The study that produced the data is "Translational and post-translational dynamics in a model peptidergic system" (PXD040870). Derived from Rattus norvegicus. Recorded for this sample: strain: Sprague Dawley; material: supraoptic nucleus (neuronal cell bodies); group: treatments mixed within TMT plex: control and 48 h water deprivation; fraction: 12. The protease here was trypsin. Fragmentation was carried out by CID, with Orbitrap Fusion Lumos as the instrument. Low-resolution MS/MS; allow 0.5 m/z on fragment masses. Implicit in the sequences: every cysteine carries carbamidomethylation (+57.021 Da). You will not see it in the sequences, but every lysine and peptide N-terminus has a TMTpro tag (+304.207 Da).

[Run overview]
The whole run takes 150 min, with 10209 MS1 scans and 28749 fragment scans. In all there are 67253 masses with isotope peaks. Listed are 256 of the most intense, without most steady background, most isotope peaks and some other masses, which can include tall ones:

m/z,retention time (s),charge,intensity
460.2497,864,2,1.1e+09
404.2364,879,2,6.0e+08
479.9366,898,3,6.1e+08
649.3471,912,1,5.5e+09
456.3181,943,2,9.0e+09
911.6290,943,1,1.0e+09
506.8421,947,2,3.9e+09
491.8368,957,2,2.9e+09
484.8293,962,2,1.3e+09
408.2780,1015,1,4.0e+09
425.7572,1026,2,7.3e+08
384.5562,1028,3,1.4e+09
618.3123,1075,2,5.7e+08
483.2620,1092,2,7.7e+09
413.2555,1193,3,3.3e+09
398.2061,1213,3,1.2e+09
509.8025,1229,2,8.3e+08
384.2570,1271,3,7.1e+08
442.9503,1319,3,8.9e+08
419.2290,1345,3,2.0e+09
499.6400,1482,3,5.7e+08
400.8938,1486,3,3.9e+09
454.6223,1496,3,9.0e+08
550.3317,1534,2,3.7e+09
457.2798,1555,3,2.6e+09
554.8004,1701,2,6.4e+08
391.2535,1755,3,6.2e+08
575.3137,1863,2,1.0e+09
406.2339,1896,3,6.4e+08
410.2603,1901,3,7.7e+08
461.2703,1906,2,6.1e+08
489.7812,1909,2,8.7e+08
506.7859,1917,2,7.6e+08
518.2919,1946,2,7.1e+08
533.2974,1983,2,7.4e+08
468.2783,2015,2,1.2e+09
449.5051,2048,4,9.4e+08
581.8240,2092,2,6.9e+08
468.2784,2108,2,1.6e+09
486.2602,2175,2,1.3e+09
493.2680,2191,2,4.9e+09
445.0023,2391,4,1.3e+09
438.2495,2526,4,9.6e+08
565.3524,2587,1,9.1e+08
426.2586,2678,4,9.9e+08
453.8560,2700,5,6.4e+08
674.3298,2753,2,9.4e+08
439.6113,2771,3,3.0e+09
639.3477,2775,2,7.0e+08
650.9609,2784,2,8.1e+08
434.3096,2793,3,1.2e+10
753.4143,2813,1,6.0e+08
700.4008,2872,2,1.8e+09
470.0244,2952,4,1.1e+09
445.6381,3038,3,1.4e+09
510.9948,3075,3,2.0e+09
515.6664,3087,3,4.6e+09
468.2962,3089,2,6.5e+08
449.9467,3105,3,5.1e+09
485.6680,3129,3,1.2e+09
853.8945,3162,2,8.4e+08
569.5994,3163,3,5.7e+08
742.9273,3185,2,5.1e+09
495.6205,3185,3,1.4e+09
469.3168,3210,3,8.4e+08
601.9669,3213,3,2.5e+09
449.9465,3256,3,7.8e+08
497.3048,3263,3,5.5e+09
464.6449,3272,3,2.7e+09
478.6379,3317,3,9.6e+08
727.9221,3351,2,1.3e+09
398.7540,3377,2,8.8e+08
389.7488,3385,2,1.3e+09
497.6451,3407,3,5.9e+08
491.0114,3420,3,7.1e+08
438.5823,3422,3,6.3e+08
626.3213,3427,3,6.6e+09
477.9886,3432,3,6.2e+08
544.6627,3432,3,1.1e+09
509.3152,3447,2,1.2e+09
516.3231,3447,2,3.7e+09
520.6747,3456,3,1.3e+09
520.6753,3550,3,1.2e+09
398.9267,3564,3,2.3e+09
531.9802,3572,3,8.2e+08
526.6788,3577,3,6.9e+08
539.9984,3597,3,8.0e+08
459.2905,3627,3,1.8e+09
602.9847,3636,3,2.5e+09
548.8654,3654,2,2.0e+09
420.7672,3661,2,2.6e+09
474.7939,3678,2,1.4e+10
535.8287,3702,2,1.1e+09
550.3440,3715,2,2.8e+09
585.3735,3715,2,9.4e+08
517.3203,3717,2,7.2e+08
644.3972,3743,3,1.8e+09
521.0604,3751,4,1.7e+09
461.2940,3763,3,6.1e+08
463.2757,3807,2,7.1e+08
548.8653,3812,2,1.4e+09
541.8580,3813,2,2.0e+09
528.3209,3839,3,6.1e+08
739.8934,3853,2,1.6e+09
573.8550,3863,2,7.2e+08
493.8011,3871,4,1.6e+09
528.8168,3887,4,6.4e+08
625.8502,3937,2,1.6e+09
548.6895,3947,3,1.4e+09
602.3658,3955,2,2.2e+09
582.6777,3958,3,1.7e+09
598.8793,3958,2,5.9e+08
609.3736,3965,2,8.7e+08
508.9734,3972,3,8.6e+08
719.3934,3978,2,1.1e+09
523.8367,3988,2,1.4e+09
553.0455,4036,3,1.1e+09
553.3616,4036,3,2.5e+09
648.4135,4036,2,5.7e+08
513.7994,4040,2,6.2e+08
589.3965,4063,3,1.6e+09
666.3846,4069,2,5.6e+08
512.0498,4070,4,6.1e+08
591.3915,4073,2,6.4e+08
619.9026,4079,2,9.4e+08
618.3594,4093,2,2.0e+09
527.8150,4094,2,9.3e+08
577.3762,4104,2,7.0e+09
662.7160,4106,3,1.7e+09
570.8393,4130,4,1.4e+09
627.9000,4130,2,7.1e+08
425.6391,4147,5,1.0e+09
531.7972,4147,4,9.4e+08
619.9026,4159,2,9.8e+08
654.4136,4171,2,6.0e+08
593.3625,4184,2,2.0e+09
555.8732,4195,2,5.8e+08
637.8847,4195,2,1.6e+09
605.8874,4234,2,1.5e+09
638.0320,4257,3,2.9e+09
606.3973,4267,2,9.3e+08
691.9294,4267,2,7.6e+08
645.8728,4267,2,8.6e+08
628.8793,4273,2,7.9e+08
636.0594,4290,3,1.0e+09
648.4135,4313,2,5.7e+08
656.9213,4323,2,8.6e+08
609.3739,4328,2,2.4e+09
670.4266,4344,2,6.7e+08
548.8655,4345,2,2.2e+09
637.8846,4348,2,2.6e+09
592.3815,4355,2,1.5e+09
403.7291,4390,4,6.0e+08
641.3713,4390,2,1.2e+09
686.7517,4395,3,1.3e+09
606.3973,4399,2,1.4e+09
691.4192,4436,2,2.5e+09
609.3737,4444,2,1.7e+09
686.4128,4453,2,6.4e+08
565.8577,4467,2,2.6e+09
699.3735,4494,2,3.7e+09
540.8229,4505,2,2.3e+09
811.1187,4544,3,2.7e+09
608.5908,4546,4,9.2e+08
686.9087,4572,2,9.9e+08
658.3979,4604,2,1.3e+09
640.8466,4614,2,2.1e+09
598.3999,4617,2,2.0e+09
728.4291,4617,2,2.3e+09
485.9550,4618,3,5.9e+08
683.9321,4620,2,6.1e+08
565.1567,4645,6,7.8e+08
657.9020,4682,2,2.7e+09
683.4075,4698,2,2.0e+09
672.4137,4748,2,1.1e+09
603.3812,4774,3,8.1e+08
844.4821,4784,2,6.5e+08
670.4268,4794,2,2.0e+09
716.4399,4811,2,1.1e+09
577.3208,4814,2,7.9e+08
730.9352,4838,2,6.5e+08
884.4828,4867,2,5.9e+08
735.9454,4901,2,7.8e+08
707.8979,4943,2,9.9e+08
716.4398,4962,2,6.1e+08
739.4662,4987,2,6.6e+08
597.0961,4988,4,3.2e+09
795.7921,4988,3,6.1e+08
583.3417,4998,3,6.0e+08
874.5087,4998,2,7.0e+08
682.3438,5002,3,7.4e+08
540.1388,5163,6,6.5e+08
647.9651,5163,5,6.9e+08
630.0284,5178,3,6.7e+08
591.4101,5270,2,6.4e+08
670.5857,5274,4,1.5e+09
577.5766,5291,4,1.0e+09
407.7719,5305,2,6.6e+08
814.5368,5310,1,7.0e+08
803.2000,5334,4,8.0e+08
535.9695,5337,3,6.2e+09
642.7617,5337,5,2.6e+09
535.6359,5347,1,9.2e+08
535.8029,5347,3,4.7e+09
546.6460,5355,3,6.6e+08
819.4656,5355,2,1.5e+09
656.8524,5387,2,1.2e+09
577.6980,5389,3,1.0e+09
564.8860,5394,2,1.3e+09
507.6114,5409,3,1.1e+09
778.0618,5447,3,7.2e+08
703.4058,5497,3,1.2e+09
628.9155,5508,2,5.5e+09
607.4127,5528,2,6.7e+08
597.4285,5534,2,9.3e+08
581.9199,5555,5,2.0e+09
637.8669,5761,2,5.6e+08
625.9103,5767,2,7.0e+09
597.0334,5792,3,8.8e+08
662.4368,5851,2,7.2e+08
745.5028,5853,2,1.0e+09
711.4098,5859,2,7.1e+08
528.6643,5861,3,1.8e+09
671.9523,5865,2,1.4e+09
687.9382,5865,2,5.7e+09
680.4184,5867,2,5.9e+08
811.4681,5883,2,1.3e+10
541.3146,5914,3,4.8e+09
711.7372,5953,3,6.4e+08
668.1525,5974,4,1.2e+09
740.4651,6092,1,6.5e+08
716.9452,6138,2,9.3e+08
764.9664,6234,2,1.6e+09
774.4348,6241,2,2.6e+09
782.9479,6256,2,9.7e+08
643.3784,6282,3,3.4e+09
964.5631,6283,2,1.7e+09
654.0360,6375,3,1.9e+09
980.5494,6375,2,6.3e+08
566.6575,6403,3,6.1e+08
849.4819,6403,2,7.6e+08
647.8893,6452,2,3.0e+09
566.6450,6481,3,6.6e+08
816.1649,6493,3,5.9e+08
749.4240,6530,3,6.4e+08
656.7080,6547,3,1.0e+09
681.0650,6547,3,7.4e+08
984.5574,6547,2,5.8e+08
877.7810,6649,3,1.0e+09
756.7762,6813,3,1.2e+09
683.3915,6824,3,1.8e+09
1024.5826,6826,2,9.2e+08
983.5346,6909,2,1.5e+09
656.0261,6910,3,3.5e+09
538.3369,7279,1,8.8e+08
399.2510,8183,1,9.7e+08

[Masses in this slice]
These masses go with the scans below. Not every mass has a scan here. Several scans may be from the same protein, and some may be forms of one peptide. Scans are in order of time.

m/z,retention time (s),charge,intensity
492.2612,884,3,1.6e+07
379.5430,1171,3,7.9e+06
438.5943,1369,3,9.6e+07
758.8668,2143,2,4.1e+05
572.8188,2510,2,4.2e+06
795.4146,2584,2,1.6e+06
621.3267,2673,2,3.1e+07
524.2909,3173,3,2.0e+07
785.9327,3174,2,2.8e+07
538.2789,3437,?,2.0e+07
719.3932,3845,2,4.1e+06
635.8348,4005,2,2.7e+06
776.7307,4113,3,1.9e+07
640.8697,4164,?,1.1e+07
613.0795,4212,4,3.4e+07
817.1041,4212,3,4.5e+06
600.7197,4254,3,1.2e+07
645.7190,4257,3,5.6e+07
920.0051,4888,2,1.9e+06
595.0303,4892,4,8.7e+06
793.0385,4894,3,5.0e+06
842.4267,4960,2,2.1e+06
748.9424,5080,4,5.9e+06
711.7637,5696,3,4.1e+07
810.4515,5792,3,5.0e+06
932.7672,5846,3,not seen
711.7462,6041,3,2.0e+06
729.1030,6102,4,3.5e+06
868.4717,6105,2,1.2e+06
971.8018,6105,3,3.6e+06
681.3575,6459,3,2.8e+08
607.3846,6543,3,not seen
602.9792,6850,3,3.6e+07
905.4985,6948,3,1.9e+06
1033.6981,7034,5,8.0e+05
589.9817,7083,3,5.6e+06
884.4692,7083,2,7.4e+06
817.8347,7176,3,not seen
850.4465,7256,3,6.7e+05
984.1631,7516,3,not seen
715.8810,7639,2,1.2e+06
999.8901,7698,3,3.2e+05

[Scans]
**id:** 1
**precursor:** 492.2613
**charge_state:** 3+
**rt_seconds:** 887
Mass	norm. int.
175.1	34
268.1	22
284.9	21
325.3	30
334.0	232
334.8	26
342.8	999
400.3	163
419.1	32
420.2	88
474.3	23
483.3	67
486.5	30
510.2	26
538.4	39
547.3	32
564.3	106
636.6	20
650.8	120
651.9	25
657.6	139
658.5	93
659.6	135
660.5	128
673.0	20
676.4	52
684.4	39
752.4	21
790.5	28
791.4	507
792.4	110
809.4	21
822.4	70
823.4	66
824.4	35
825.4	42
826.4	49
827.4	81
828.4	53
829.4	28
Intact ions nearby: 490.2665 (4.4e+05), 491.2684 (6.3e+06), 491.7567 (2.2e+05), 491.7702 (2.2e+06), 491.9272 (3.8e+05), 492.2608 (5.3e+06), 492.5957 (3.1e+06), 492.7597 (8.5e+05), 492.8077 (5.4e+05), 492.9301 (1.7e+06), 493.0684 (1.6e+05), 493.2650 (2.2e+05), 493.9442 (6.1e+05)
Labelled peaks: 175.1 (y1+ +R), 400.3 (y3+ +PQ), 684.4 (y5+ +QR), 342.8 (y5++), 419.1 (b1+ +N), 547.3 (b2+ +Q), 676.4 (b3+ +E), 791.4 (b4+ +D), 650.8 (b8++), 792.4 (b4+ isotope)
Candidate peptides:
- NQEDQRPQR, probability 99%
Source protein: Regulator of G-protein signaling 20 (Rgs20, A0A8I6GBE3)

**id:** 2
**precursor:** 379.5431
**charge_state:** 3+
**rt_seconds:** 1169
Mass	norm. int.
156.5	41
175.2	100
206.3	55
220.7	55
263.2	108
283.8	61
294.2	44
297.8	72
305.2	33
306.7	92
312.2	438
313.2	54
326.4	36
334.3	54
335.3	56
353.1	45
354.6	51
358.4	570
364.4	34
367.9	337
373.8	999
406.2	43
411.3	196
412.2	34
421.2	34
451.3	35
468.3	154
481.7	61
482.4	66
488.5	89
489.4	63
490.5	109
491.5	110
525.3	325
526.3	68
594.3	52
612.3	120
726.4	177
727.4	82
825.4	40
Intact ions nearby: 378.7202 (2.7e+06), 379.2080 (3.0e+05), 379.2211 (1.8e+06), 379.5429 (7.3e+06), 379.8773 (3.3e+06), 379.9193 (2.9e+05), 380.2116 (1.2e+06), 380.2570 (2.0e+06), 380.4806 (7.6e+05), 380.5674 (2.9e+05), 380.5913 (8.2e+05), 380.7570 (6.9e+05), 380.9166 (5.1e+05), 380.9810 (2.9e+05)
Labelled peaks: 175.2 (y1+ +R), 312.2 (y2+ +H), 411.3 (y3+ +V), 206.3 (y3++), 263.2 (y4++ +N), 306.7 (y5++ +S), 335.3 (y6++ +G), 468.3 (b1+ +Y), 726.4 (b4+ +GSN), 825.4 (b5+ +V), 481.7 (b6++ +H), 294.2 (y2-H2O+), 525.3 (y4+ or b2+), 612.3 (y5+ or b3+), 373.8 (precursor-H2O+++), 412.2 (y3+ isotope), 727.4 (b4+ isotope)
Candidate peptides:
- YGSNVHR, probability 99%
Source protein: Neurabin-2 (Ppp1r9b, O35274)

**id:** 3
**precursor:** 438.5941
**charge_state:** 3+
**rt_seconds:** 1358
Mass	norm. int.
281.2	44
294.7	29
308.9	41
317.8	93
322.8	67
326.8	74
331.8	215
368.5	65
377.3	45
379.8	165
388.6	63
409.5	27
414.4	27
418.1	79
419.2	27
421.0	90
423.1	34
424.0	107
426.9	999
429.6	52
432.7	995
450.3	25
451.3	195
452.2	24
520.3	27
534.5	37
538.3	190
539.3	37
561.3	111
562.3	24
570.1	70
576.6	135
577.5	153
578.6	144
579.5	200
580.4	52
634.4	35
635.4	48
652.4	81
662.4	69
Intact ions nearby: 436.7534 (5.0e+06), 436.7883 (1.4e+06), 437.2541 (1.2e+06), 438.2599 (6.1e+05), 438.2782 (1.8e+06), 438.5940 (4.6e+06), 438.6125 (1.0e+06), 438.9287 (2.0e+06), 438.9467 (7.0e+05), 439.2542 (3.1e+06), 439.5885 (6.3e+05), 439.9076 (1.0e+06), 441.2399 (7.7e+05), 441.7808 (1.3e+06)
Labelled peaks: 451.3 (y1+ +K), 538.3 (y2+ +S), 377.3 (y5++ +GTG), 561.3 (b2+ +QQ), 520.3 (y2-H2O+), 379.8 (b5-H2O++), 452.2 (y1+ isotope), 539.3 (y2+ isotope), 562.3 (b2+ isotope)
Candidate peptides:
- QQGTGSK, probability 35%
- SAAQNSK, probability 30%
Another sequence also explains some of the peaks.
Source protein: RCG64471 (rCG_64471, A6KGM6), if the peptide is right

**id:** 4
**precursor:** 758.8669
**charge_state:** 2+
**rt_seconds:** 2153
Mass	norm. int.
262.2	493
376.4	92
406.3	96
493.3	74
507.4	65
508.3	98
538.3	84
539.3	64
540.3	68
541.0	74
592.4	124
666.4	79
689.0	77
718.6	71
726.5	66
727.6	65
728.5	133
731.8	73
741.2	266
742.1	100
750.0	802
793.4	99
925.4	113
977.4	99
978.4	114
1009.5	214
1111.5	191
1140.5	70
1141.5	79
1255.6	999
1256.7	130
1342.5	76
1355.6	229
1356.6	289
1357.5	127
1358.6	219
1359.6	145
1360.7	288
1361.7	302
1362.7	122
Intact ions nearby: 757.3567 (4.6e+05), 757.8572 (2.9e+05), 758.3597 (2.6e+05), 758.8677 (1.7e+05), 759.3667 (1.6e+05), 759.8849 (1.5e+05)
Labelled peaks: 262.2 (y2+ +SR), 508.3 (y4+ +MD), 925.4 (y8+), 1111.5 (y10+ +SV), 406.3 (b1+ +T), 493.3 (b2+ +S), 592.4 (b3+ +V), 793.4 (b5+ +SN), 1009.5 (b7+ +SE), 1140.5 (b8+ +M), 1255.6 (b9+ +D), 750.0 (precursor-H2O++), 1256.7 (b9+ isotope)
Candidate peptides:
- TSVSNSEMDSR, probability 99%
Source protein: Pikachurin (Egflam, B4F785)

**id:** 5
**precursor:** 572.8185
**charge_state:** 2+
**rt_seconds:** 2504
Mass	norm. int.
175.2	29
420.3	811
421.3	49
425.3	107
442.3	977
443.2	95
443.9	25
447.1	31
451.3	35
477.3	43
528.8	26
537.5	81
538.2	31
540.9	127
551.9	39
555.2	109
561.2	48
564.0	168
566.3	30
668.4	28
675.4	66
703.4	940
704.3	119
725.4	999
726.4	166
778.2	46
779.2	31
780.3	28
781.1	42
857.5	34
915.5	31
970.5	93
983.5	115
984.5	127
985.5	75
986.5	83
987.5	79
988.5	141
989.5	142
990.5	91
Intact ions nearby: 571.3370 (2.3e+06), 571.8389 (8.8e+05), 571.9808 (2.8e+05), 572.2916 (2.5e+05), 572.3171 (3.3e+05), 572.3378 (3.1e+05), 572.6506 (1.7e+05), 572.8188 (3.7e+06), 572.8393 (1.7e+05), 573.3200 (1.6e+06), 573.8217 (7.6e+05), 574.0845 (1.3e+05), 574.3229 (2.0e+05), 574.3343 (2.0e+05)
Labelled peaks: 175.2 (y1+ +R), 442.3 (y4+ +PGL), 668.4 (y6+ +PE), 725.4 (y7+ +G), 420.3 (b1+ +D), 477.3 (b2+ +G), 703.4 (b4+ +PE), 857.5 (b6+ +PG), 970.5 (b7+ +L), 425.3 (y4-NH3+), 675.4 (a4+), 564.0 (precursor-H2O++), 421.3 (b1+ isotope), 443.2 (y4+ isotope), 704.3 (b4+ isotope), 726.4 (y7+ isotope)
Candidate peptides:
- DGPEPGLR, probability 99%
Source protein: Diacylglycerol kinase alpha (Dgka, P51556)

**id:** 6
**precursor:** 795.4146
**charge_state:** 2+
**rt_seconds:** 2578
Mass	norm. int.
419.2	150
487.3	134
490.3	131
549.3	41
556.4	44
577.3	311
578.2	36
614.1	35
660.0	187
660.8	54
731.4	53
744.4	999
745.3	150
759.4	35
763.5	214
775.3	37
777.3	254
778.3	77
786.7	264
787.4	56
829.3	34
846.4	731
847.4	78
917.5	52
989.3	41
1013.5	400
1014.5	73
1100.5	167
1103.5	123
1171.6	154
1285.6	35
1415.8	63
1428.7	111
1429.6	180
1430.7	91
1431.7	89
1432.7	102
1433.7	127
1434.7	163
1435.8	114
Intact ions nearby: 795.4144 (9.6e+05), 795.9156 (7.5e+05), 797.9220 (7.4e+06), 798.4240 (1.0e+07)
Labelled peaks: 487.3 (y4+), 744.4 (y7+ +AGE), 1013.5 (y10+ +PGD), 1100.5 (y11+ +S), 1171.6 (y12+ +A), 419.2 (b1+ +N), 490.3 (b2+ +A), 577.3 (b3+ +S), 731.4 (b5+ +PG), 846.4 (b6+ +D), 917.5 (b7+ +A), 1103.5 (b9+ +GE), 1415.8 (b12+ +QAI), 829.3 (b6-NH3+), 1285.6 (b11-NH3+), 549.3 (a3+), 786.7 (precursor-H2O++), 578.2 (b3+ isotope), 745.3 (y7+ isotope), 847.4 (b6+ isotope), 1014.5 (y10+ isotope)
Candidate peptides:
- NASPGDAGEQAIR, probability 99%
Source protein: Vinculin (Vcl, P85972)

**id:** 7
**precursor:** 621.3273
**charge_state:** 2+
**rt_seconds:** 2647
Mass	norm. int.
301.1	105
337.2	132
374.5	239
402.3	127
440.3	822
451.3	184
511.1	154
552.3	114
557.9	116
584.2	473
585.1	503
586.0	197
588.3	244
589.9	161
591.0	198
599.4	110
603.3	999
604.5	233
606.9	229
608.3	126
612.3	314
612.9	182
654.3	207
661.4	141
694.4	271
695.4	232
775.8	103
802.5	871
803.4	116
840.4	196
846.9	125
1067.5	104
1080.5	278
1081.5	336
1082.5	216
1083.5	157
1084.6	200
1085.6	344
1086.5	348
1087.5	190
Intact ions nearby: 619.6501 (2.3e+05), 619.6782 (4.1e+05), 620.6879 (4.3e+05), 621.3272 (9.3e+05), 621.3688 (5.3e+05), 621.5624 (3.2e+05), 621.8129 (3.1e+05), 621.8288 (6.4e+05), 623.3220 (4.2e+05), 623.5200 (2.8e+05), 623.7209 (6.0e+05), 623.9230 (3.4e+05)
Labelled peaks: 402.3 (y3+ +NLR), 588.3 (y5+ +GE), 654.3 (b3+ +GYE), 840.4 (b5+ +GE), 1067.5 (b7+ +NL), 612.3 (precursor-H2O++)
Candidate peptides:
- GYEGENLR, probability 45%
Source protein: Diacylglycerol kinase alpha (Dgka, P51556), if the peptide is right

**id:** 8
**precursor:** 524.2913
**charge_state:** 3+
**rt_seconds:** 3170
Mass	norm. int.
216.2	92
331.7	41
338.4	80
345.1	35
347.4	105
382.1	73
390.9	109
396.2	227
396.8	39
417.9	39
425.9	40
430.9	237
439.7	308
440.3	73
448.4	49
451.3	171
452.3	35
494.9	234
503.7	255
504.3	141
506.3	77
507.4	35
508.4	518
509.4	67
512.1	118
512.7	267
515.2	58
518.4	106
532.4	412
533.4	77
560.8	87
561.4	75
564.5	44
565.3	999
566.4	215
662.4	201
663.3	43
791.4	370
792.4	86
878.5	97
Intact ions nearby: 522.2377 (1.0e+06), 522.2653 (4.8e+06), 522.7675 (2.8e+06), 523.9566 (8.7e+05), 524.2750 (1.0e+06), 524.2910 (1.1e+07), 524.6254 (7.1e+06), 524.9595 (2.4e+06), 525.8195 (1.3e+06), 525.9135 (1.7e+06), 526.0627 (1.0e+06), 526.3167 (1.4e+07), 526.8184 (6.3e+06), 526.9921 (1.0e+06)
Labelled peaks: 451.3 (y1+ +K), 508.4 (y2+ +G), 565.3 (y3+ +G), 347.4 (y4++ +Q), 390.9 (y5++ +S), 533.4 (b2+ +DL), 662.4 (b3+ +E), 791.4 (b4+ +E), 396.2 (b4++), 878.5 (b5+ +S), 439.7 (b5++), 503.7 (b6++ +Q), 532.4 (b7++ +G), 560.8 (b8++ +G), 430.9 (b5-H2O++), 494.9 (b6-H2O++), 518.4 (precursor-H2O+++), 452.3 (y1+ isotope), 509.4 (y2+ isotope), 566.4 (y3+ isotope), 663.3 (b3+ isotope), 792.4 (b4+ isotope)
Candidate peptides:
- DLEESQGGK, probability 99%
Source protein: Kazrin (Kazn, Q5FWS6)

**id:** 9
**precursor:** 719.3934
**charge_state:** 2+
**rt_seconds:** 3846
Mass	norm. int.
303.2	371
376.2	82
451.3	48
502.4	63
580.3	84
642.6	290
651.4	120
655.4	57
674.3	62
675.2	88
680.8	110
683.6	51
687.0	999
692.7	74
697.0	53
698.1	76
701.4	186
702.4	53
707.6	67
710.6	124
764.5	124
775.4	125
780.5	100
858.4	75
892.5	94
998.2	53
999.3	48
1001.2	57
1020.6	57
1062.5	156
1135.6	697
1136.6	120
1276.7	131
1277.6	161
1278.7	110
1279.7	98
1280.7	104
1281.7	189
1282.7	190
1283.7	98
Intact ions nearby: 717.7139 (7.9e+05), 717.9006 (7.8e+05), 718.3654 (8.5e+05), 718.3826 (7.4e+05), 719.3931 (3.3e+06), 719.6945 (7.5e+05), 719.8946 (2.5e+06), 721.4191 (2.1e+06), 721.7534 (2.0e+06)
Labelled peaks: 303.2 (y2+ +QR), 674.3 (y5+ +QQD), 858.4 (y7+ +AL), 1062.5 (y9+ +GF), 376.2 (b1+ +A), 580.3 (b3+ +GF), 651.4 (b4+ +A), 764.5 (b5+ +L), 892.5 (b6+ +Q), 1020.6 (b7+ +Q), 1135.6 (b8+ +D), 710.6 (precursor-H2O++), 1136.6 (b8+ isotope)
Candidate peptides:
- AGFALQQDQR, probability 99%
Source protein: Matrilin-4 (Matn4_predicted, A6JX79)

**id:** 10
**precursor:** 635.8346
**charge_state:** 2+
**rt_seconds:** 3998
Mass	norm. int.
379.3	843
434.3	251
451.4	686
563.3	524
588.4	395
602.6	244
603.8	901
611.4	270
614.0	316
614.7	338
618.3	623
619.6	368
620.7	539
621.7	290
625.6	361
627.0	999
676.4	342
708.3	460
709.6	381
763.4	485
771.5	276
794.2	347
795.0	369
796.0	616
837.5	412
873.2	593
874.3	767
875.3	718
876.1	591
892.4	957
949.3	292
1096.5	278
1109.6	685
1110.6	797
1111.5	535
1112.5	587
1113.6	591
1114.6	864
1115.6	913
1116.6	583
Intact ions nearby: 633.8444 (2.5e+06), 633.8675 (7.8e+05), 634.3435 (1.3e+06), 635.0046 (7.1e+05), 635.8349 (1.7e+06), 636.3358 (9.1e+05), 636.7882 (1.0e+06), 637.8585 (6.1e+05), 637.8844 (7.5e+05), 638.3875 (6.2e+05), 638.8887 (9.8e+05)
Labelled peaks: 379.3 (y3+ +GFR), 708.3 (y6+ +LSE), 837.5 (y7+ +E), 434.3 (b1+ +E), 563.3 (b2+ +E), 676.4 (b3+ +L), 763.4 (b4+ +S), 892.4 (b5+ +E), 949.3 (b6+ +G), 1096.5 (b7+ +F), 627.0 (precursor-H2O++)
Candidate peptides:
- EELSEGFR, probability 99%
Source protein: Trimeric intracellular cation channel type A (Tmem38a, A6ZIQ8)

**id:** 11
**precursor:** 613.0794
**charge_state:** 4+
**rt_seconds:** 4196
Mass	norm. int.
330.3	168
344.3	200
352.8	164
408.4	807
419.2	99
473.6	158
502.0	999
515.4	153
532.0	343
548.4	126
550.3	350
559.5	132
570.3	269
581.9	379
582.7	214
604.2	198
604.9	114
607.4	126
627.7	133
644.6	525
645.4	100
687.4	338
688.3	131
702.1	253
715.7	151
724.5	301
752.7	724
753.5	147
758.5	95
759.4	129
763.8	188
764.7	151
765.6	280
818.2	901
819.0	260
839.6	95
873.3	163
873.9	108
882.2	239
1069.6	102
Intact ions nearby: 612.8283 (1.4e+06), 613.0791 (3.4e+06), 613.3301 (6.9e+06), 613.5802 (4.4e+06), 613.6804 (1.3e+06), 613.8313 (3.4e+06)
Labelled peaks: 570.3 (y5+), 559.5 (y7++ +DK), 644.6 (y9++ +GL), 702.1 (y10++ +D), 752.7 (y11++ +T), 818.2 (y12++ +M), 882.2 (y13++ +Q), 419.2 (b1+ +N), 550.3 (b2+ +M), 687.4 (b3+ +H), 344.3 (b3++), 408.4 (b4++ +Q), 581.9 (b7++ +MTD), 724.5 (b10++ +GLD), 627.7 (b11+++ +K), 759.4 (b15+++), 502.0 (y6++ or y11+++), 688.3 (b3+ isotope)
Candidate peptides:
- NMHQMTDGLDKPGQIR, probability 99%
Source protein: Sodium- and chloride-dependent GABA transporter 1 (Slc6a1, P23978)

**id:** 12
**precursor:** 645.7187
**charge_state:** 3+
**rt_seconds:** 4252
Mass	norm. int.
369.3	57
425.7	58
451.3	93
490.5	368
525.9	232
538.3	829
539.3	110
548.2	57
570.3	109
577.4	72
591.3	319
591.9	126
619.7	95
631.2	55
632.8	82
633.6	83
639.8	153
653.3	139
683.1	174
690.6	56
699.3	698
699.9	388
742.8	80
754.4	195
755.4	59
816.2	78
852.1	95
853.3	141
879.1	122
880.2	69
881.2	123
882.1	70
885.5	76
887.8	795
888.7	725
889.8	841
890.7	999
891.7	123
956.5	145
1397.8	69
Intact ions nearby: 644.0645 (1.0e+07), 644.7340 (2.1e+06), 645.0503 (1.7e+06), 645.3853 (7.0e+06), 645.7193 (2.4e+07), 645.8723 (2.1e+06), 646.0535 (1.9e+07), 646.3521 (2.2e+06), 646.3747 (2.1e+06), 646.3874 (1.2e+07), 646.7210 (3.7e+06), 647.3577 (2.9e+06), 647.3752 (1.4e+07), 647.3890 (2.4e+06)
Labelled peaks: 451.3 (y1+ +K), 538.3 (y2+ +S), 653.3 (y3+ +N[Deamidated]), 754.4 (y4+ +T), 885.5 (y5+ +M), 956.5 (y6+ +A), 425.7 (b2++ +KL), 490.5 (b3++ +E), 525.9 (b4++ +A), 591.3 (b5++ +M), 1397.8 (b7+ +TN[Deamidated]), 699.3 (b7++), 742.8 (b8++ +S), 690.6 (b7-H2O++), 639.8 (precursor-H2O+++), 539.3 (y2+ isotope), 755.4 (y4+ isotope)
Candidate peptides:
- KLEAMTN[Deamidated]SK, probability 99%
Source protein: Vinculin (Vcl, P85972)

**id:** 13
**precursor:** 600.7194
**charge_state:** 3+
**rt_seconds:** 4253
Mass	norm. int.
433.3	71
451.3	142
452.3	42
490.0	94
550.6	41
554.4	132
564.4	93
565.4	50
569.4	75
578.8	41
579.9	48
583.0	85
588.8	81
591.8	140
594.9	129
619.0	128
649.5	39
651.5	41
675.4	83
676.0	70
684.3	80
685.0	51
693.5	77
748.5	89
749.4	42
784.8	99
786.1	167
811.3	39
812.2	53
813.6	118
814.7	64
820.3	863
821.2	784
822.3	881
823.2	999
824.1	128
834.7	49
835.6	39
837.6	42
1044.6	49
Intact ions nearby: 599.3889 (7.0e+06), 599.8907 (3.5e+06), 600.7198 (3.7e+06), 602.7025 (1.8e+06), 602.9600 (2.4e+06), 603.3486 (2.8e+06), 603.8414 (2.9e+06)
Labelled peaks: 451.3 (y1+ +K), 564.4 (y2+ +L), 693.5 (y3+ +E), 684.3 (y6++ +LKE), 490.0 (b3++ +QLK), 554.4 (b4++ +E), 619.0 (b5++ or y5-H2O++), 594.9 (precursor-H2O+++), 452.3 (y1+ isotope)
Candidate peptides:
- QLKEELK, probability 20%
- QKIEELK, probability 20%
- QKLEELK, probability 20%
- QKIEEIK, probability 20%

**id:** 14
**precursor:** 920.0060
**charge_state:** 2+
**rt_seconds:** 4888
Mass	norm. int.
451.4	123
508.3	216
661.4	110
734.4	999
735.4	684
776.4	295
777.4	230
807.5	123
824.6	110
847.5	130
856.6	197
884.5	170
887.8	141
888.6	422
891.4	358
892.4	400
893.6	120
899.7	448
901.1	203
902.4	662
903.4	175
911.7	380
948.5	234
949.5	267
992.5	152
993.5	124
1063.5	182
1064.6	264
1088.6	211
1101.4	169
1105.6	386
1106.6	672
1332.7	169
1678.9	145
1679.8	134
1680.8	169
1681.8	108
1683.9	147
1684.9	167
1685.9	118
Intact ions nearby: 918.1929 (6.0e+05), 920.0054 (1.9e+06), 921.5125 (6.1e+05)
Labelled peaks: 451.4 (y1+ +K), 508.3 (y2+ +G), 734.4 (y4+ +PE), 847.5 (y5+ +L), 948.5 (y6+ +T), 1063.5 (y7+ +D), 661.4 (b3+ +NLE), 776.4 (b4+ +D), 891.4 (b5+ +D), 992.5 (b6+ +T), 1105.6 (b7+ +L), 1088.6 (b7-NH3+)
Candidate peptides:
- NLEDDTLPEGK, probability 99%
Source protein: Zinc finger protein 638 (Zfp638, A0ABK0LYF2)

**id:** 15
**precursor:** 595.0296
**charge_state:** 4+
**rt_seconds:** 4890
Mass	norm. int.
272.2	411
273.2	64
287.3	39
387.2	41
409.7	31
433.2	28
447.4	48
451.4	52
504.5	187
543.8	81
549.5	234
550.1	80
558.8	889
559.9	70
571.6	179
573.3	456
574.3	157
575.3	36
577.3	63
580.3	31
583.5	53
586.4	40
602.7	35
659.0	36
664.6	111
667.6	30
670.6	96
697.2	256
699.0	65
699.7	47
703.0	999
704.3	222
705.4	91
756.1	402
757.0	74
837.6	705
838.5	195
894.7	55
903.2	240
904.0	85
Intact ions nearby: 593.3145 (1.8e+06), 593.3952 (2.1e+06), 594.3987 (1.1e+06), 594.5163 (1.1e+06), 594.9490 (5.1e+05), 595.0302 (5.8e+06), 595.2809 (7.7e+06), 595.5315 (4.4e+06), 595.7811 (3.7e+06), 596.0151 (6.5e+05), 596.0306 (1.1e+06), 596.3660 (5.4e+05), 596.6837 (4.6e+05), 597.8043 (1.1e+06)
Labelled peaks: 272.2 (y2+ +PR), 387.2 (y3+ +D), 573.3 (y4+ +W), 287.3 (y4++), 704.3 (y5+ +M), 670.6 (b8++), 699.0 (b9++ +G), 756.1 (b10++ +N), 504.5 (b10+++), 837.6 (b11++ +Y), 558.8 (b11+++), 903.2 (b12++ +M), 664.6 (b13+++ +W), 703.0 (b14+++ +D), 543.8 (y13-H2O+++), 705.4 (y5+ isotope)
Candidate peptides:
- HCEVHQMIGNYMWDPR, probability 99%
Source protein: Glycerophosphocholine cholinephosphodiesterase ENPP6 (Enpp6, B0BND0)

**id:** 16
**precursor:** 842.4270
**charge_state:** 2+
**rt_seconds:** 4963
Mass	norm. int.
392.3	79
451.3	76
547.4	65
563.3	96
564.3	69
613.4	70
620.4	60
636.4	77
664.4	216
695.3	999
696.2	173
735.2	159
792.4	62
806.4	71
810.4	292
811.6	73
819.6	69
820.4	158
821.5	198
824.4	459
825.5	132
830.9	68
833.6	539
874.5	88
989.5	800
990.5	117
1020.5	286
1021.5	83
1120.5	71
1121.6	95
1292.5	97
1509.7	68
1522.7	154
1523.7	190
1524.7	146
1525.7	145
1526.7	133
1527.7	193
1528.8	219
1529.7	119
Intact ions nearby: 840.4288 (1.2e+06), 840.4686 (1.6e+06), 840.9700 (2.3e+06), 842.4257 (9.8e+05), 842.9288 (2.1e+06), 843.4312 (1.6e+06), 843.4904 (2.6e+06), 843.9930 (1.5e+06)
Labelled peaks: 695.3 (y5+), 810.4 (y6+ +D), 1020.5 (y8+ +PL), 1121.6 (y9+ +T), 1292.5 (y11+ +GN), 392.3 (b1+ +S), 563.3 (b3+ +GN), 664.4 (b4+ +T), 874.5 (b6+ +PL), 989.5 (b7+ +D), 1120.5 (b8+ +M), 1509.7 (b11+ +NQF), 547.4 (y4-NH3+), 792.4 (y6-H2O+), 636.4 (a4+), 833.6 (precursor-H2O++), 696.2 (y5+ isotope), 811.6 (y6+ isotope), 990.5 (b7+ isotope), 1021.5 (y8+ isotope)
Candidate peptides:
- SGNTPLDMNQFR, probability 99%
Source protein: Peroxisomal carnitine O-octanoyltransferase (Crot, P11466)

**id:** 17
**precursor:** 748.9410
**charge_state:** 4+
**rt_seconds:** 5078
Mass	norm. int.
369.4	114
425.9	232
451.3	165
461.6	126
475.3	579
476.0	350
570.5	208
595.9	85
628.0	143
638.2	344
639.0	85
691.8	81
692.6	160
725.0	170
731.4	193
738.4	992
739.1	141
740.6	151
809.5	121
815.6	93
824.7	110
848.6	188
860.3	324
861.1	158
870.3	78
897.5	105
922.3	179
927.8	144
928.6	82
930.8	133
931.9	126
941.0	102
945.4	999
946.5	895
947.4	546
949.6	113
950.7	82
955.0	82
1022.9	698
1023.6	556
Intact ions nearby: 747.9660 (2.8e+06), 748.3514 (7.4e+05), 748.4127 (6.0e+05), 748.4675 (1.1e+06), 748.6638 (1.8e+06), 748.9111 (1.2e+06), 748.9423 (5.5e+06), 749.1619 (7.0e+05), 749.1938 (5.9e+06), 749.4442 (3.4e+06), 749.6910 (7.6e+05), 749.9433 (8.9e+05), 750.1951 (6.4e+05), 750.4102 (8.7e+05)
Labelled peaks: 451.3 (y1+ +K), 570.5 (y5++), 628.0 (y6++ +D), 860.3 (y10++), 1022.9 (y13++ +PLD), 369.4 (b1++ +K), 425.9 (b2++ +L), 949.6 (b3+ +V), 475.3 (b3++), 638.2 (b6++ +PLD), 870.3 (b10++), 927.8 (b11++ +D), 824.7 (b14+++ +KNA), 739.1 (b8-H2O++), 950.7 (b3+ isotope)
Candidate peptides:
- KLVPLDYGEDDKNAAK, probability 95%
Source protein: RNA-binding protein 25 (Rbm25, A0A8I6GMR5)

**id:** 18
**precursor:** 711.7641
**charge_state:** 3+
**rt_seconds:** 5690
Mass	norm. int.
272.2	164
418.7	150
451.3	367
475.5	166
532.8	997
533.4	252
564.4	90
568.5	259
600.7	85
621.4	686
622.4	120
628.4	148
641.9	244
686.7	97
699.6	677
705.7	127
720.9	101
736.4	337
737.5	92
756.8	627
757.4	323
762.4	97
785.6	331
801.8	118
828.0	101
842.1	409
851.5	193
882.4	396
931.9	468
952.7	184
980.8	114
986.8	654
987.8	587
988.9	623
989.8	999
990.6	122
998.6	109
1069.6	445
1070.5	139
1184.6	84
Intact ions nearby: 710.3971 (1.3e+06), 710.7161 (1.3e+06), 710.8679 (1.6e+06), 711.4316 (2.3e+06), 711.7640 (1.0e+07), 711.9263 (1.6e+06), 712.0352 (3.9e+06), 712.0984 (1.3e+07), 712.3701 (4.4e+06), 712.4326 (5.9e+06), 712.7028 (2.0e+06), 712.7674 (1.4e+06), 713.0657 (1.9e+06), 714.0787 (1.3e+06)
Labelled peaks: 451.3 (y1+ +K), 564.4 (y2+ +L), 621.4 (y3+ +G), 736.4 (y4+ +D), 851.5 (y5+ +D), 998.6 (y6+ +F), 1069.6 (y7+ +A), 1184.6 (y8+ +N[Deamidated]), 418.7 (b2++ +KV), 475.5 (b3++ +I), 532.8 (b4++ +N[Deamidated]), 568.5 (b5++ +A), 641.9 (b6++ +F), 699.6 (b7++ +D), 756.8 (b8++ +D), 785.6 (b9++ +G), 842.1 (b10++ +L), 705.7 (precursor-H2O+++), 622.4 (y3+ isotope), 1070.5 (y7+ isotope)
Candidate peptides:
- KVIN[Deamidated]AFDDGLK, probability 98%
Source protein: Globin a1 (Hbb-b1, Q62669)

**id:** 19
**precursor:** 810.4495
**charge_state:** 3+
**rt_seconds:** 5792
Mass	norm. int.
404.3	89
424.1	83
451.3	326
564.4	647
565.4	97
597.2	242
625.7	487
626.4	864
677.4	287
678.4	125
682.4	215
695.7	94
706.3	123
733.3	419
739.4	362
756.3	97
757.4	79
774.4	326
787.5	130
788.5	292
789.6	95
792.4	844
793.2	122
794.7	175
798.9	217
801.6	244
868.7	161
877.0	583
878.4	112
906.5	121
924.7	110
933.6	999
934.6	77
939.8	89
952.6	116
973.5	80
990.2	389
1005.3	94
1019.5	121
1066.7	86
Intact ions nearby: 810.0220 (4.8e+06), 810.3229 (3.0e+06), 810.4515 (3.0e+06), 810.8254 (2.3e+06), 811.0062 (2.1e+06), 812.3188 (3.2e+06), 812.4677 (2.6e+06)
Labelled peaks: 451.3 (y1+ +K), 564.4 (y2+ +L), 677.4 (y3+ +I), 952.6 (y5+ +FQ), 1066.7 (y6+ +N), 706.3 (y9++ +SEQ), 625.7 (y13+++), 404.3 (b4++), 906.5 (b5+ +V), 1019.5 (b6+ +L), 682.4 (b9++ +SEQ), 739.4 (b10++ +N), 877.0 (b12++ +FQ), 933.6 (b13++ +I), 990.2 (b14++ +L), 787.5 (y4-H2O+), 788.5 (y4-NH3+), 924.7 (b13-H2O++), 565.4 (y2+ isotope), 678.4 (y3+ isotope), 789.6 (y4-NH3+ isotope)
Candidate peptides:
- YSHDVLSEQNFQILK, probability 99%
Source protein: Zinc finger CCCH-type antiviral protein 1 (Zc3hav1, Q8K3Y6)

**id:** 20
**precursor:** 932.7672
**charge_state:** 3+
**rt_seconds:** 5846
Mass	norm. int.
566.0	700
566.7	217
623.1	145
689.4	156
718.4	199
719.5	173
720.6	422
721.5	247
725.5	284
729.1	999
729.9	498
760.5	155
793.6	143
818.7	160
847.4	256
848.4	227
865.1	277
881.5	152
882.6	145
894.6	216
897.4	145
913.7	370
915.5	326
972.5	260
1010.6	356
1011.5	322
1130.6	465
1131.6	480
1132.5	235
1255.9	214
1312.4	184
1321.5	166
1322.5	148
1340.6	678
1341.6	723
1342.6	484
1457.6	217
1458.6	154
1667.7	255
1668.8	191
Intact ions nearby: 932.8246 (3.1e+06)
Labelled peaks: 718.4 (y6+), 847.4 (y7+ +E), 1130.6 (y10+ +PGE), 566.0 (y10++), 623.1 (y11++ +N), 729.1 (y13++ +PD), 881.5 (b4+), 1010.6 (b5+ +E), 1340.6 (b8+ +SDQ)
Candidate peptides:
- YLNWESDQPDNPGEENCGVIR, probability 90%
Source protein: C-type mannose receptor 2 (Mrc2, Q4TU93)

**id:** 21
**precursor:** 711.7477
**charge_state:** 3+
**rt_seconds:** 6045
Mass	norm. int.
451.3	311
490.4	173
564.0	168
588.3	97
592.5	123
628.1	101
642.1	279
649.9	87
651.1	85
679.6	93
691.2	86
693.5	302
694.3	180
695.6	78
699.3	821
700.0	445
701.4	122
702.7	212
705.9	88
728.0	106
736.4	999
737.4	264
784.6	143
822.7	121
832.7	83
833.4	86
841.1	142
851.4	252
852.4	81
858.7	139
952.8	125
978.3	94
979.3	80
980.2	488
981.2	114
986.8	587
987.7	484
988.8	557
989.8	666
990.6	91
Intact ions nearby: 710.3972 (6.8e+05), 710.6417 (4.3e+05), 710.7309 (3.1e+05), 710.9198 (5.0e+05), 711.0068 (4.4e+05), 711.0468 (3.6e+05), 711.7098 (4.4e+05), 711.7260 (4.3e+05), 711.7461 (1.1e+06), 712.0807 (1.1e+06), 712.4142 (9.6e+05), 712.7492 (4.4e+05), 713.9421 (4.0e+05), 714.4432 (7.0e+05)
Labelled peaks: 736.4 (y6+), 851.4 (y7+ +N[Deamidated]), 858.7 (y12++), 490.4 (b3++ +LKE), 564.0 (b4++ +F), 592.5 (b5++ +G), 642.1 (b6++ +V), 699.3 (b7++ +N[Deamidated]), 728.0 (b8++ +G), 784.6 (b9++ +L), 841.1 (b10++ +I), 980.2 (b12++ +YD), 822.7 (a2+), 705.9 (precursor-H2O+++), 737.4 (y6+ isotope), 852.4 (y7+ isotope)
Candidate peptides:
- LKEFGVN[Deamidated]GLIYDR, probability 99%
Source protein: Glycerophosphocholine phosphodiesterase GPCPD1 (Gpcpd1, Q80VJ4)

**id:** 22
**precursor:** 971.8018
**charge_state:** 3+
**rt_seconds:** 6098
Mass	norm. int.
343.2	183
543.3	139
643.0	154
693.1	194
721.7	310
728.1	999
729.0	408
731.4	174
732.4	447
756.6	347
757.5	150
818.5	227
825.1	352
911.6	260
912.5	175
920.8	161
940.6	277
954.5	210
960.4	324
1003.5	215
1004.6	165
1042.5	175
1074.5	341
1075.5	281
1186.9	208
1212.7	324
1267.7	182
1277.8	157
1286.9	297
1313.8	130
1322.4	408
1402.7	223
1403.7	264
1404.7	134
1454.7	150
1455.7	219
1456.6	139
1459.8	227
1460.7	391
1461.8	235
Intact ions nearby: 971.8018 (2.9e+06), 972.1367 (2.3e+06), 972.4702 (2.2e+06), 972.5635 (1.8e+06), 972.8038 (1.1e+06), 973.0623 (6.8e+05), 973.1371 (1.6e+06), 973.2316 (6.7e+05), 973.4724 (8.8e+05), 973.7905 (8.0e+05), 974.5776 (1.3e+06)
Labelled peaks: 343.2 (y3+ +APR), 543.3 (y5+ +AE), 731.4 (y7+ +GM), 818.5 (y8+ +S), 1003.5 (y11+ +GGA), 1074.5 (y12+ +A), 1454.7 (y16+), 728.1 (y16++), 756.6 (y17++ +G), 1042.5 (b6+), 1402.7 (b10+), 1459.8 (b11+ +G), 920.8 (b15++), 1212.7 (b23-H2O++), 911.6 (b5+ or b15-H2O++), 1004.6 (y11+ isotope), 1075.5 (y12+ isotope)
Candidate peptides:
- SMFLQMGTTTGPPGEAGGASGMAEAPR, probability 90%
Source protein: Neurabin-2 (Ppp1r9b, O35274)

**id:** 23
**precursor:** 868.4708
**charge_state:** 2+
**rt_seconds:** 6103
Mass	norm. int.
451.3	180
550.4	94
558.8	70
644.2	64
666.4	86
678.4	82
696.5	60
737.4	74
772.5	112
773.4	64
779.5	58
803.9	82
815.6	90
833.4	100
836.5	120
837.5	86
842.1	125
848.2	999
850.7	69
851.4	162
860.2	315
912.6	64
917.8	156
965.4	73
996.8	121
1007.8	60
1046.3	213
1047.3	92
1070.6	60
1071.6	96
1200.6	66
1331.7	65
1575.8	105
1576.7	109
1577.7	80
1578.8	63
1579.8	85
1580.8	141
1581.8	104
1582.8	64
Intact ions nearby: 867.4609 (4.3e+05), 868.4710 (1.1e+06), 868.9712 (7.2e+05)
Labelled peaks: 772.5 (y7+), 1070.6 (y10+ +AVQ), 666.4 (b3+ +TME), 737.4 (b4+ +A), 836.5 (b5+ +V), 773.4 (y7+ isotope)
Candidate peptides:
- TMEAVQGLLEQGR, probability 90%
Source protein: Fatty acid synthase (Fasn, P12785)

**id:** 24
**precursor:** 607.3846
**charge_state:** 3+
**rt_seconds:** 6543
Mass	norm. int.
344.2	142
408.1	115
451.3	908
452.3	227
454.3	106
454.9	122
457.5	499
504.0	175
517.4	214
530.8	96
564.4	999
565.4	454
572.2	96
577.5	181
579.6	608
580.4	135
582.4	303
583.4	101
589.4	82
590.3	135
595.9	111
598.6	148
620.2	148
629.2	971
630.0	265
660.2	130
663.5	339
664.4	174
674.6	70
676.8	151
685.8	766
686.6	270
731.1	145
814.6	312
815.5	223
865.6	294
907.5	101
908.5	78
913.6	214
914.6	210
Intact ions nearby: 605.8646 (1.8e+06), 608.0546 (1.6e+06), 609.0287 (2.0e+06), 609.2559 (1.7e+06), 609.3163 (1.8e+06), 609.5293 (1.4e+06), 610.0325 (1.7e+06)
Labelled peaks: no ion series assigned
Candidate peptides: no reliable match

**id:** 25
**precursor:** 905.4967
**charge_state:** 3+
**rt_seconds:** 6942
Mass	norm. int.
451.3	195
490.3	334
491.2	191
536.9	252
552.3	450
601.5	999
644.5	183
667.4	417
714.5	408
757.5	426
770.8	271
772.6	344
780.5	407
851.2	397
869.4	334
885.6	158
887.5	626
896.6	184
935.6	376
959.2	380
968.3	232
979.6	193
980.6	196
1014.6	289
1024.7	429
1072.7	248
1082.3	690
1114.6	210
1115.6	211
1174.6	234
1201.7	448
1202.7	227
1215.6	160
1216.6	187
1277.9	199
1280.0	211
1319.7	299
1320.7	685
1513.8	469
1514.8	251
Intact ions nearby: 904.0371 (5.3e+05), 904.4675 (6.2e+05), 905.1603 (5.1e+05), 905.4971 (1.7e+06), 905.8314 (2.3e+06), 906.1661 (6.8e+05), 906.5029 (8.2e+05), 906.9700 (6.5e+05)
Labelled peaks: 451.3 (y1+ +K), 552.3 (y2+ +T), 667.4 (y3+ +D), 780.5 (y4+ +L), 1014.6 (y6+ +SF), 1174.6 (y7+ +C), 1513.8 (y10+ +PEL), 757.5 (y10++), 772.6 (b4+), 935.6 (b5+ +Y), 1072.7 (b6+ +H), 536.9 (b6++), 1201.7 (b7+ +E), 601.5 (b7++), 714.5 (b9++ +PE), 770.8 (b10++ +L), 851.2 (b11++ +C), 968.3 (b13++ +SF), 1024.7 (b14++ +L), 1082.3 (b15++ +D), 885.6 (b12-H2O++), 959.2 (b13-H2O++), 644.5 (b3+ or y8++), 1202.7 (b7+ isotope), 1514.8 (y10+ isotope)
Candidate peptides:
- LLIQYHEPELCSFLDTK, probability 99%
Source protein: TBC1 domain family member 23 (Tbc1d23, D4AAH9)

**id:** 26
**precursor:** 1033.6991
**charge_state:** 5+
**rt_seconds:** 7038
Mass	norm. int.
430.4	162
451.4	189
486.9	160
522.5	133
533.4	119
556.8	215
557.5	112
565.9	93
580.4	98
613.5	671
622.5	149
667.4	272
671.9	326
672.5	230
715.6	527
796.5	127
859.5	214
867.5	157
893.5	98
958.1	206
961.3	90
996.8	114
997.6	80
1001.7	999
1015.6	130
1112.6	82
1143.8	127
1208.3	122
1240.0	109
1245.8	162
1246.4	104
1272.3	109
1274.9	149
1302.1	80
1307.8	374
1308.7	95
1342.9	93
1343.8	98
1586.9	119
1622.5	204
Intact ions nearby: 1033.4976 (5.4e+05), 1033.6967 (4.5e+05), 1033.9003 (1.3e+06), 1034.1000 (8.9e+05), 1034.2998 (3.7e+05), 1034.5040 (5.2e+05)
Labelled peaks: 451.4 (y1+ +K), 580.4 (y2+ +E), 667.4 (y3+ +S), 796.5 (y4+ +E), 867.5 (y5+ +A), 893.5 (y13++), 958.1 (y14++ +E), 1143.8 (y17++ +EEI), 1272.3 (y19++ +QE), 1307.8 (y20++ +A), 1586.9 (y26++), 1622.5 (y27++ +A), 533.4 (b2+ +EV), 859.5 (b6+), 430.4 (b6++), 486.9 (b7++ +L), 522.5 (b8++ +A), 565.9 (b9++ +S), 622.5 (b10++ +I), 1342.9 (b11+ +V), 671.9 (b11++), 715.6 (b12++ +S), 1112.6 (b9-H2O+), 1302.1 (b25-H2O++)
Candidate peptides:
- EVPSAALASIVSPTPPVAPSDTSAAQEEEIEEDEDEDGEAESEK via the M+1 peak, probability 90%

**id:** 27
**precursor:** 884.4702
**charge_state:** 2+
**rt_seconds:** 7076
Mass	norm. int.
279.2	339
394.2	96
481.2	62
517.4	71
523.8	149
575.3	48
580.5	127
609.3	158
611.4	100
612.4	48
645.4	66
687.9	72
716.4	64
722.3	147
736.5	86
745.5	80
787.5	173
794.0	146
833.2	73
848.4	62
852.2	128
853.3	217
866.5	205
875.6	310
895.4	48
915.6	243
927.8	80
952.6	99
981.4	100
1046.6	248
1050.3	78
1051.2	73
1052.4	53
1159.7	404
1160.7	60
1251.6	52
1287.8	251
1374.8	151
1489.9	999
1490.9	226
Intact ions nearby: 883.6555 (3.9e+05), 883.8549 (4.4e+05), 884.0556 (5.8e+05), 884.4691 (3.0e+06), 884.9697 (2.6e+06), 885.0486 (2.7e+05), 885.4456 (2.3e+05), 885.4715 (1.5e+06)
Labelled peaks: 279.2 (y2+ +PY), 394.2 (y3+ +D), 481.2 (y4+ +S), 609.3 (y5+ +Q), 722.3 (y6+ +L), 853.3 (y7+ +M), 981.4 (y8+ +Q), 1251.6 (y11+ +QAA), 517.4 (b2+ +LV), 645.4 (b3+ +Q), 716.4 (b4+ +A), 787.5 (b5+ +A), 915.6 (b6+ +Q), 1046.6 (b7+ +M), 1159.7 (b8+ +L), 1287.8 (b9+ +Q), 1374.8 (b10+ +S), 1489.9 (b11+ +D), 875.6 (precursor-H2O++), 1160.7 (b8+ isotope), 1490.9 (b11+ isotope)
Candidate peptides:
- LVQAAQMLQSDPY, probability 99%
Source protein: Vinculin (Vcl, P85972)

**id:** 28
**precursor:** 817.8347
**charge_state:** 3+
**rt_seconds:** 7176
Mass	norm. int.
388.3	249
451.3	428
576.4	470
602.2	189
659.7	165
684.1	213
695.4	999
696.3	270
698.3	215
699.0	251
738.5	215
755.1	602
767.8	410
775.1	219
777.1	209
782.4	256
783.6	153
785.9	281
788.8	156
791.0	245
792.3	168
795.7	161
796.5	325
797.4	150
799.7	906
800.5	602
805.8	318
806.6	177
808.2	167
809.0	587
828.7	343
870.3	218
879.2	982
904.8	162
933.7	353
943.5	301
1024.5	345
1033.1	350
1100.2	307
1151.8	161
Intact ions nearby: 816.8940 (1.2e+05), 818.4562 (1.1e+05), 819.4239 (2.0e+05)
Labelled peaks: 451.3 (y1+ +K), 695.4 (y3+ +PF), 796.5 (y4+ +T), 943.5 (y5+ +F), 602.2 (y7++ +FL), 1151.8 (b5+), 576.4 (b5++), 755.1 (b8++ +PFL), 828.7 (b9++ +F), 879.2 (b10++ +T), 870.3 (b10-H2O++), 698.3 (b7++ or y9-H2O++), 696.3 (y3+ isotope), 797.4 (y4+ isotope)
Candidate peptides:
- KEATLPFLFTPFK, probability 99%
Source protein: GPI ethanolamine phosphate transferase 1 (Pign, A6JST6)

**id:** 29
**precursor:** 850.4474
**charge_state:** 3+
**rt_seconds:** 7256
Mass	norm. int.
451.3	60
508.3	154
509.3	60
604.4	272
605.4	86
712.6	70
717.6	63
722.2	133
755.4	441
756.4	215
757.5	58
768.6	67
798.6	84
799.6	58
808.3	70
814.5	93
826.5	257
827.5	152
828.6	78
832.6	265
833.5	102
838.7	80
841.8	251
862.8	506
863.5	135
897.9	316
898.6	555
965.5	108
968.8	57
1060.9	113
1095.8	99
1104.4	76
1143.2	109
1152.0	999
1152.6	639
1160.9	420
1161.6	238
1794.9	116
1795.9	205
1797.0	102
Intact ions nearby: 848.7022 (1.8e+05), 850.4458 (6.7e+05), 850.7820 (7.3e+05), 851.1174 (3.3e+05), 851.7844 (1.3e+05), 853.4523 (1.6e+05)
Labelled peaks: 755.4 (y7+), 826.5 (y8+ +A), 604.4 (b3+ +LSV), 965.5 (b6+ +PTY), 712.6 (b10++), 862.8 (b13++ +TQA), 1794.9 (b14+ +A), 897.9 (b14++), 1060.9 (b17++ +PLD), 1104.4 (b18++ +S), 1160.9 (b19++ +I), 808.3 (y8-H2O+), 1152.0 (b19-H2O++), 605.4 (b3+ isotope), 756.4 (y7+ isotope), 827.5 (y8+ isotope)
Candidate peptides:
- LSVPTYGLQCTQAAPLDSIPN, probability 90%
Source protein: Fatty acid synthase (Fasn, P12785)

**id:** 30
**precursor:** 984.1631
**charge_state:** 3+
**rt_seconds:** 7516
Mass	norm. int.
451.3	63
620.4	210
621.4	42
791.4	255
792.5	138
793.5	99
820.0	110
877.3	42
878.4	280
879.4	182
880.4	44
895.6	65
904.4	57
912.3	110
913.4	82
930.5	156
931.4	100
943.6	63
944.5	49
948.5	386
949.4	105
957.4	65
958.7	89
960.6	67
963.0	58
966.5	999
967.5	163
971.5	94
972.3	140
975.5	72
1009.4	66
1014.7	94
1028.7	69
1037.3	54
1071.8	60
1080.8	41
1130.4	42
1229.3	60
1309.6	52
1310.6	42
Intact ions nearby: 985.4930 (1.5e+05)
Labelled peaks: 791.4 (y6+), 878.4 (y7+ +S), 1009.4 (y8+ +M), 1309.6 (y10+ +NW), 912.3 (y16++), 620.4 (b3+ +DTV), 943.6 (b6+ +PLL), 1014.7 (b7+ +A), 971.5 (b17++), 1037.3 (b18++ +M), 1080.8 (b19++ +S), 621.4 (b3+ isotope), 792.5 (y6+ isotope), 879.4 (y7+ isotope), 1310.6 (y10+ isotope)
Candidate peptides:
- DTVPLLAGGASGQLGNWMSPDEFQR, probability 90%
Source protein: Phosphoenolpyruvate carboxykinase [GTP], mitochondrial (Pck2, F1LQJ7)

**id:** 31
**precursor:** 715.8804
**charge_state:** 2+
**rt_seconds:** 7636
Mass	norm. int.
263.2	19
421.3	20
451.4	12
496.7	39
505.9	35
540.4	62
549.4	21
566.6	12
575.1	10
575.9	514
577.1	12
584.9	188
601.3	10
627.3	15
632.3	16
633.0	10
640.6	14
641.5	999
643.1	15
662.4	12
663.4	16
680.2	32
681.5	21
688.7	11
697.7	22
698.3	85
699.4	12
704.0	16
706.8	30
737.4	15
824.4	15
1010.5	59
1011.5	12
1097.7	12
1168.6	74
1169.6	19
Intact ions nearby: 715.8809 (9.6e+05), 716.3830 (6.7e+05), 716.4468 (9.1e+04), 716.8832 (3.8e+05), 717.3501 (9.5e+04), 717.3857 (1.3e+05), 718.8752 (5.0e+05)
Labelled peaks: 263.2 (y2+ +IM), 824.4 (b5+), 1010.5 (b7+ +SV), 1168.6 (b9+ +SA), 584.9 (b9++), 706.8 (precursor-H2O++), 1011.5 (b7+ isotope), 1169.6 (b9+ isotope)
Candidate peptides:
- FGDLSSVSAIM, probability 90%
Source protein: Globin a1 (Hbb-b1, Q62669)

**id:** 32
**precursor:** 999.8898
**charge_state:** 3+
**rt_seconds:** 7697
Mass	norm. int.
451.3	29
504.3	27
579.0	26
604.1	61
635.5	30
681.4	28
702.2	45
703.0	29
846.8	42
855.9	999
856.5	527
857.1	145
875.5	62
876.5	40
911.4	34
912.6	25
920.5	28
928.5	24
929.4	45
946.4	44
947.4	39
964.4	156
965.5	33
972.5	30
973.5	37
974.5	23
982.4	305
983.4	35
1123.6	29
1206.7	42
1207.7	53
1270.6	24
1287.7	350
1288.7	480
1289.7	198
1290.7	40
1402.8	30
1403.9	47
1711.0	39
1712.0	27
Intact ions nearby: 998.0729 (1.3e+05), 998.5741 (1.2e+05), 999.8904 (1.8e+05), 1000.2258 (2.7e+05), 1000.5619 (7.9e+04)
Labelled peaks: 451.3 (y1+ +K), 1206.7 (y8+), 604.1 (y8++), 1402.8 (y10+ +PV), 702.2 (y10++), 855.9 (y13++ +PPL), 681.4 (b3+ +TFQ), 972.5 (b5+ +YQ), 1287.7 (b8+ +DSL), 1288.7 (y9-NH3+), 1270.6 (b8-NH3+), 1289.7 (y9-NH3+ isotope)
Candidate peptides:
- TFQYQDSLPPLPVPSLEESLK via the M+1 peak, probability 85%
Source protein: Peroxisomal carnitine O-octanoyltransferase (Crot, P11466)

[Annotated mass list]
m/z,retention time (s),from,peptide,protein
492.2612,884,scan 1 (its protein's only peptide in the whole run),NQEDQRPQR,Rgs20 (rests on one peptide)
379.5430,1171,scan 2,YGSNVHR,Ppp1r9b
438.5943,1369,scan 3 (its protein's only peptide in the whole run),QQGTGSK (only a guess),"RCG64471 (A6KGM6), if the peptide is right (rests on one peptide)"
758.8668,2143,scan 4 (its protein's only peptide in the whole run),TSVSNSEMDSR,Egflam (rests on one peptide)
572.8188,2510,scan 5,DGPEPGLR,Dgka
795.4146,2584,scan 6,NASPGDAGEQAIR,Vcl
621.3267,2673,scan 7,GYEGENLR (only a guess),"Dgka, if the peptide is right"
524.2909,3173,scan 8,DLEESQGGK,Kazn
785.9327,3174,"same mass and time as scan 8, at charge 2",DLEESQGGK,Kazn
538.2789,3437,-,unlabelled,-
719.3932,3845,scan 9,AGFALQQDQR,Matrilin-4 (A6JX79)
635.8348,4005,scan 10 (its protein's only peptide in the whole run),EELSEGFR,Tmem38a (rests on one peptide)
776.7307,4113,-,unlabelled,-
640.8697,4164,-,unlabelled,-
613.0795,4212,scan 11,NMHQMTDGLDKPGQIR,Slc6a1
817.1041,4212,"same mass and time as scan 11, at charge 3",NMHQMTDGLDKPGQIR,Slc6a1
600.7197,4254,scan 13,QLKEELK (only a guess),-
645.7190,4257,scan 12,KLEAMTN[Deamidated]SK,Vcl
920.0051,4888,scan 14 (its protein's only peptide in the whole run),NLEDDTLPEGK,Zfp638 (rests on one peptide)
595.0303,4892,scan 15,HCEVHQMIGNYMWDPR,Enpp6
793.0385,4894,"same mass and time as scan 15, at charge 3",HCEVHQMIGNYMWDPR,Enpp6
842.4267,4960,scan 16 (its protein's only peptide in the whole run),SGNTPLDMNQFR,Crot (rests on one peptide)
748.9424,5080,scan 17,KLVPLDYGEDDKNAAK,Rbm25
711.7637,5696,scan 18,KVIN[Deamidated]AFDDGLK,Hbb-b1
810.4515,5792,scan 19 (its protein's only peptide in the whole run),YSHDVLSEQNFQILK,Zc3hav1 (rests on one peptide)
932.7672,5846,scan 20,YLNWESDQPDNPGEENCGVIR,Mrc2
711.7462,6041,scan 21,LKEFGVN[Deamidated]GLIYDR,Gpcpd1
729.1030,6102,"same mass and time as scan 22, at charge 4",SMFLQMGTTTGPPGEAGGASGMAEAPR,Ppp1r9b
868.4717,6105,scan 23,TMEAVQGLLEQGR,Fasn
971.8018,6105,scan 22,SMFLQMGTTTGPPGEAGGASGMAEAPR,Ppp1r9b
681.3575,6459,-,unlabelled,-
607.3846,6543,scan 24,unlabelled,-
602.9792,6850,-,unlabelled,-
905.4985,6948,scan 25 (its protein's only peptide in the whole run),LLIQYHEPELCSFLDTK,Tbc1d23 (rests on one peptide)
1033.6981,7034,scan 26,EVPSAALASIVSPTPPVAPSDTSAAQEEEIEEDEDEDGEAESEK via the M+1 peak,-
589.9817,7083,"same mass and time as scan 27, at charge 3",LVQAAQMLQSDPY,Vcl
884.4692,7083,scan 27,LVQAAQMLQSDPY,Vcl
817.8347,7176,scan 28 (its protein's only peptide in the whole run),KEATLPFLFTPFK,Pign (rests on one peptide)
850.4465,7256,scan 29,LSVPTYGLQCTQAAPLDSIPN,Fasn
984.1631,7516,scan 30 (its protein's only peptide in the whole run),DTVPLLAGGASGQLGNWMSPDEFQR,Pck2 (rests on one peptide)
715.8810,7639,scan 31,FGDLSSVSAIM,Hbb-b1
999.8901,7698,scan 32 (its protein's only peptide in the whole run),TFQYQDSLPPLPVPSLEESLK via the M+1 peak,Crot (rests on one peptide)

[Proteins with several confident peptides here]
- Scans 2 and 22: 2 peptides of Neurabin-2 (Ppp1r9b, O35274). These scans cover residues 50-56 and 59-85 of its 817 residues.
- Scans 6, 12 and 27: 3 peptides of Vinculin (Vcl, P85972). These scans cover residues 88-100, 288-300 and 373-381 of its 1066 residues.
- Scans 16 and 32: 2 peptides of Peroxisomal carnitine O-octanoyltransferase (Crot, P11466). These scans cover residues 13-33 and 149-160 of its 612 residues.
- Scans 18 and 31: 2 peptides of Globin a1 (Hbb-b1, Q62669). These scans cover residues 46-56 and 67-77 of its 147 residues.
- Scans 23 and 29: 2 peptides of Fatty acid synthase (Fasn, P12785). These scans cover residues 430-442 and 2258-2278 of its 2505 residues.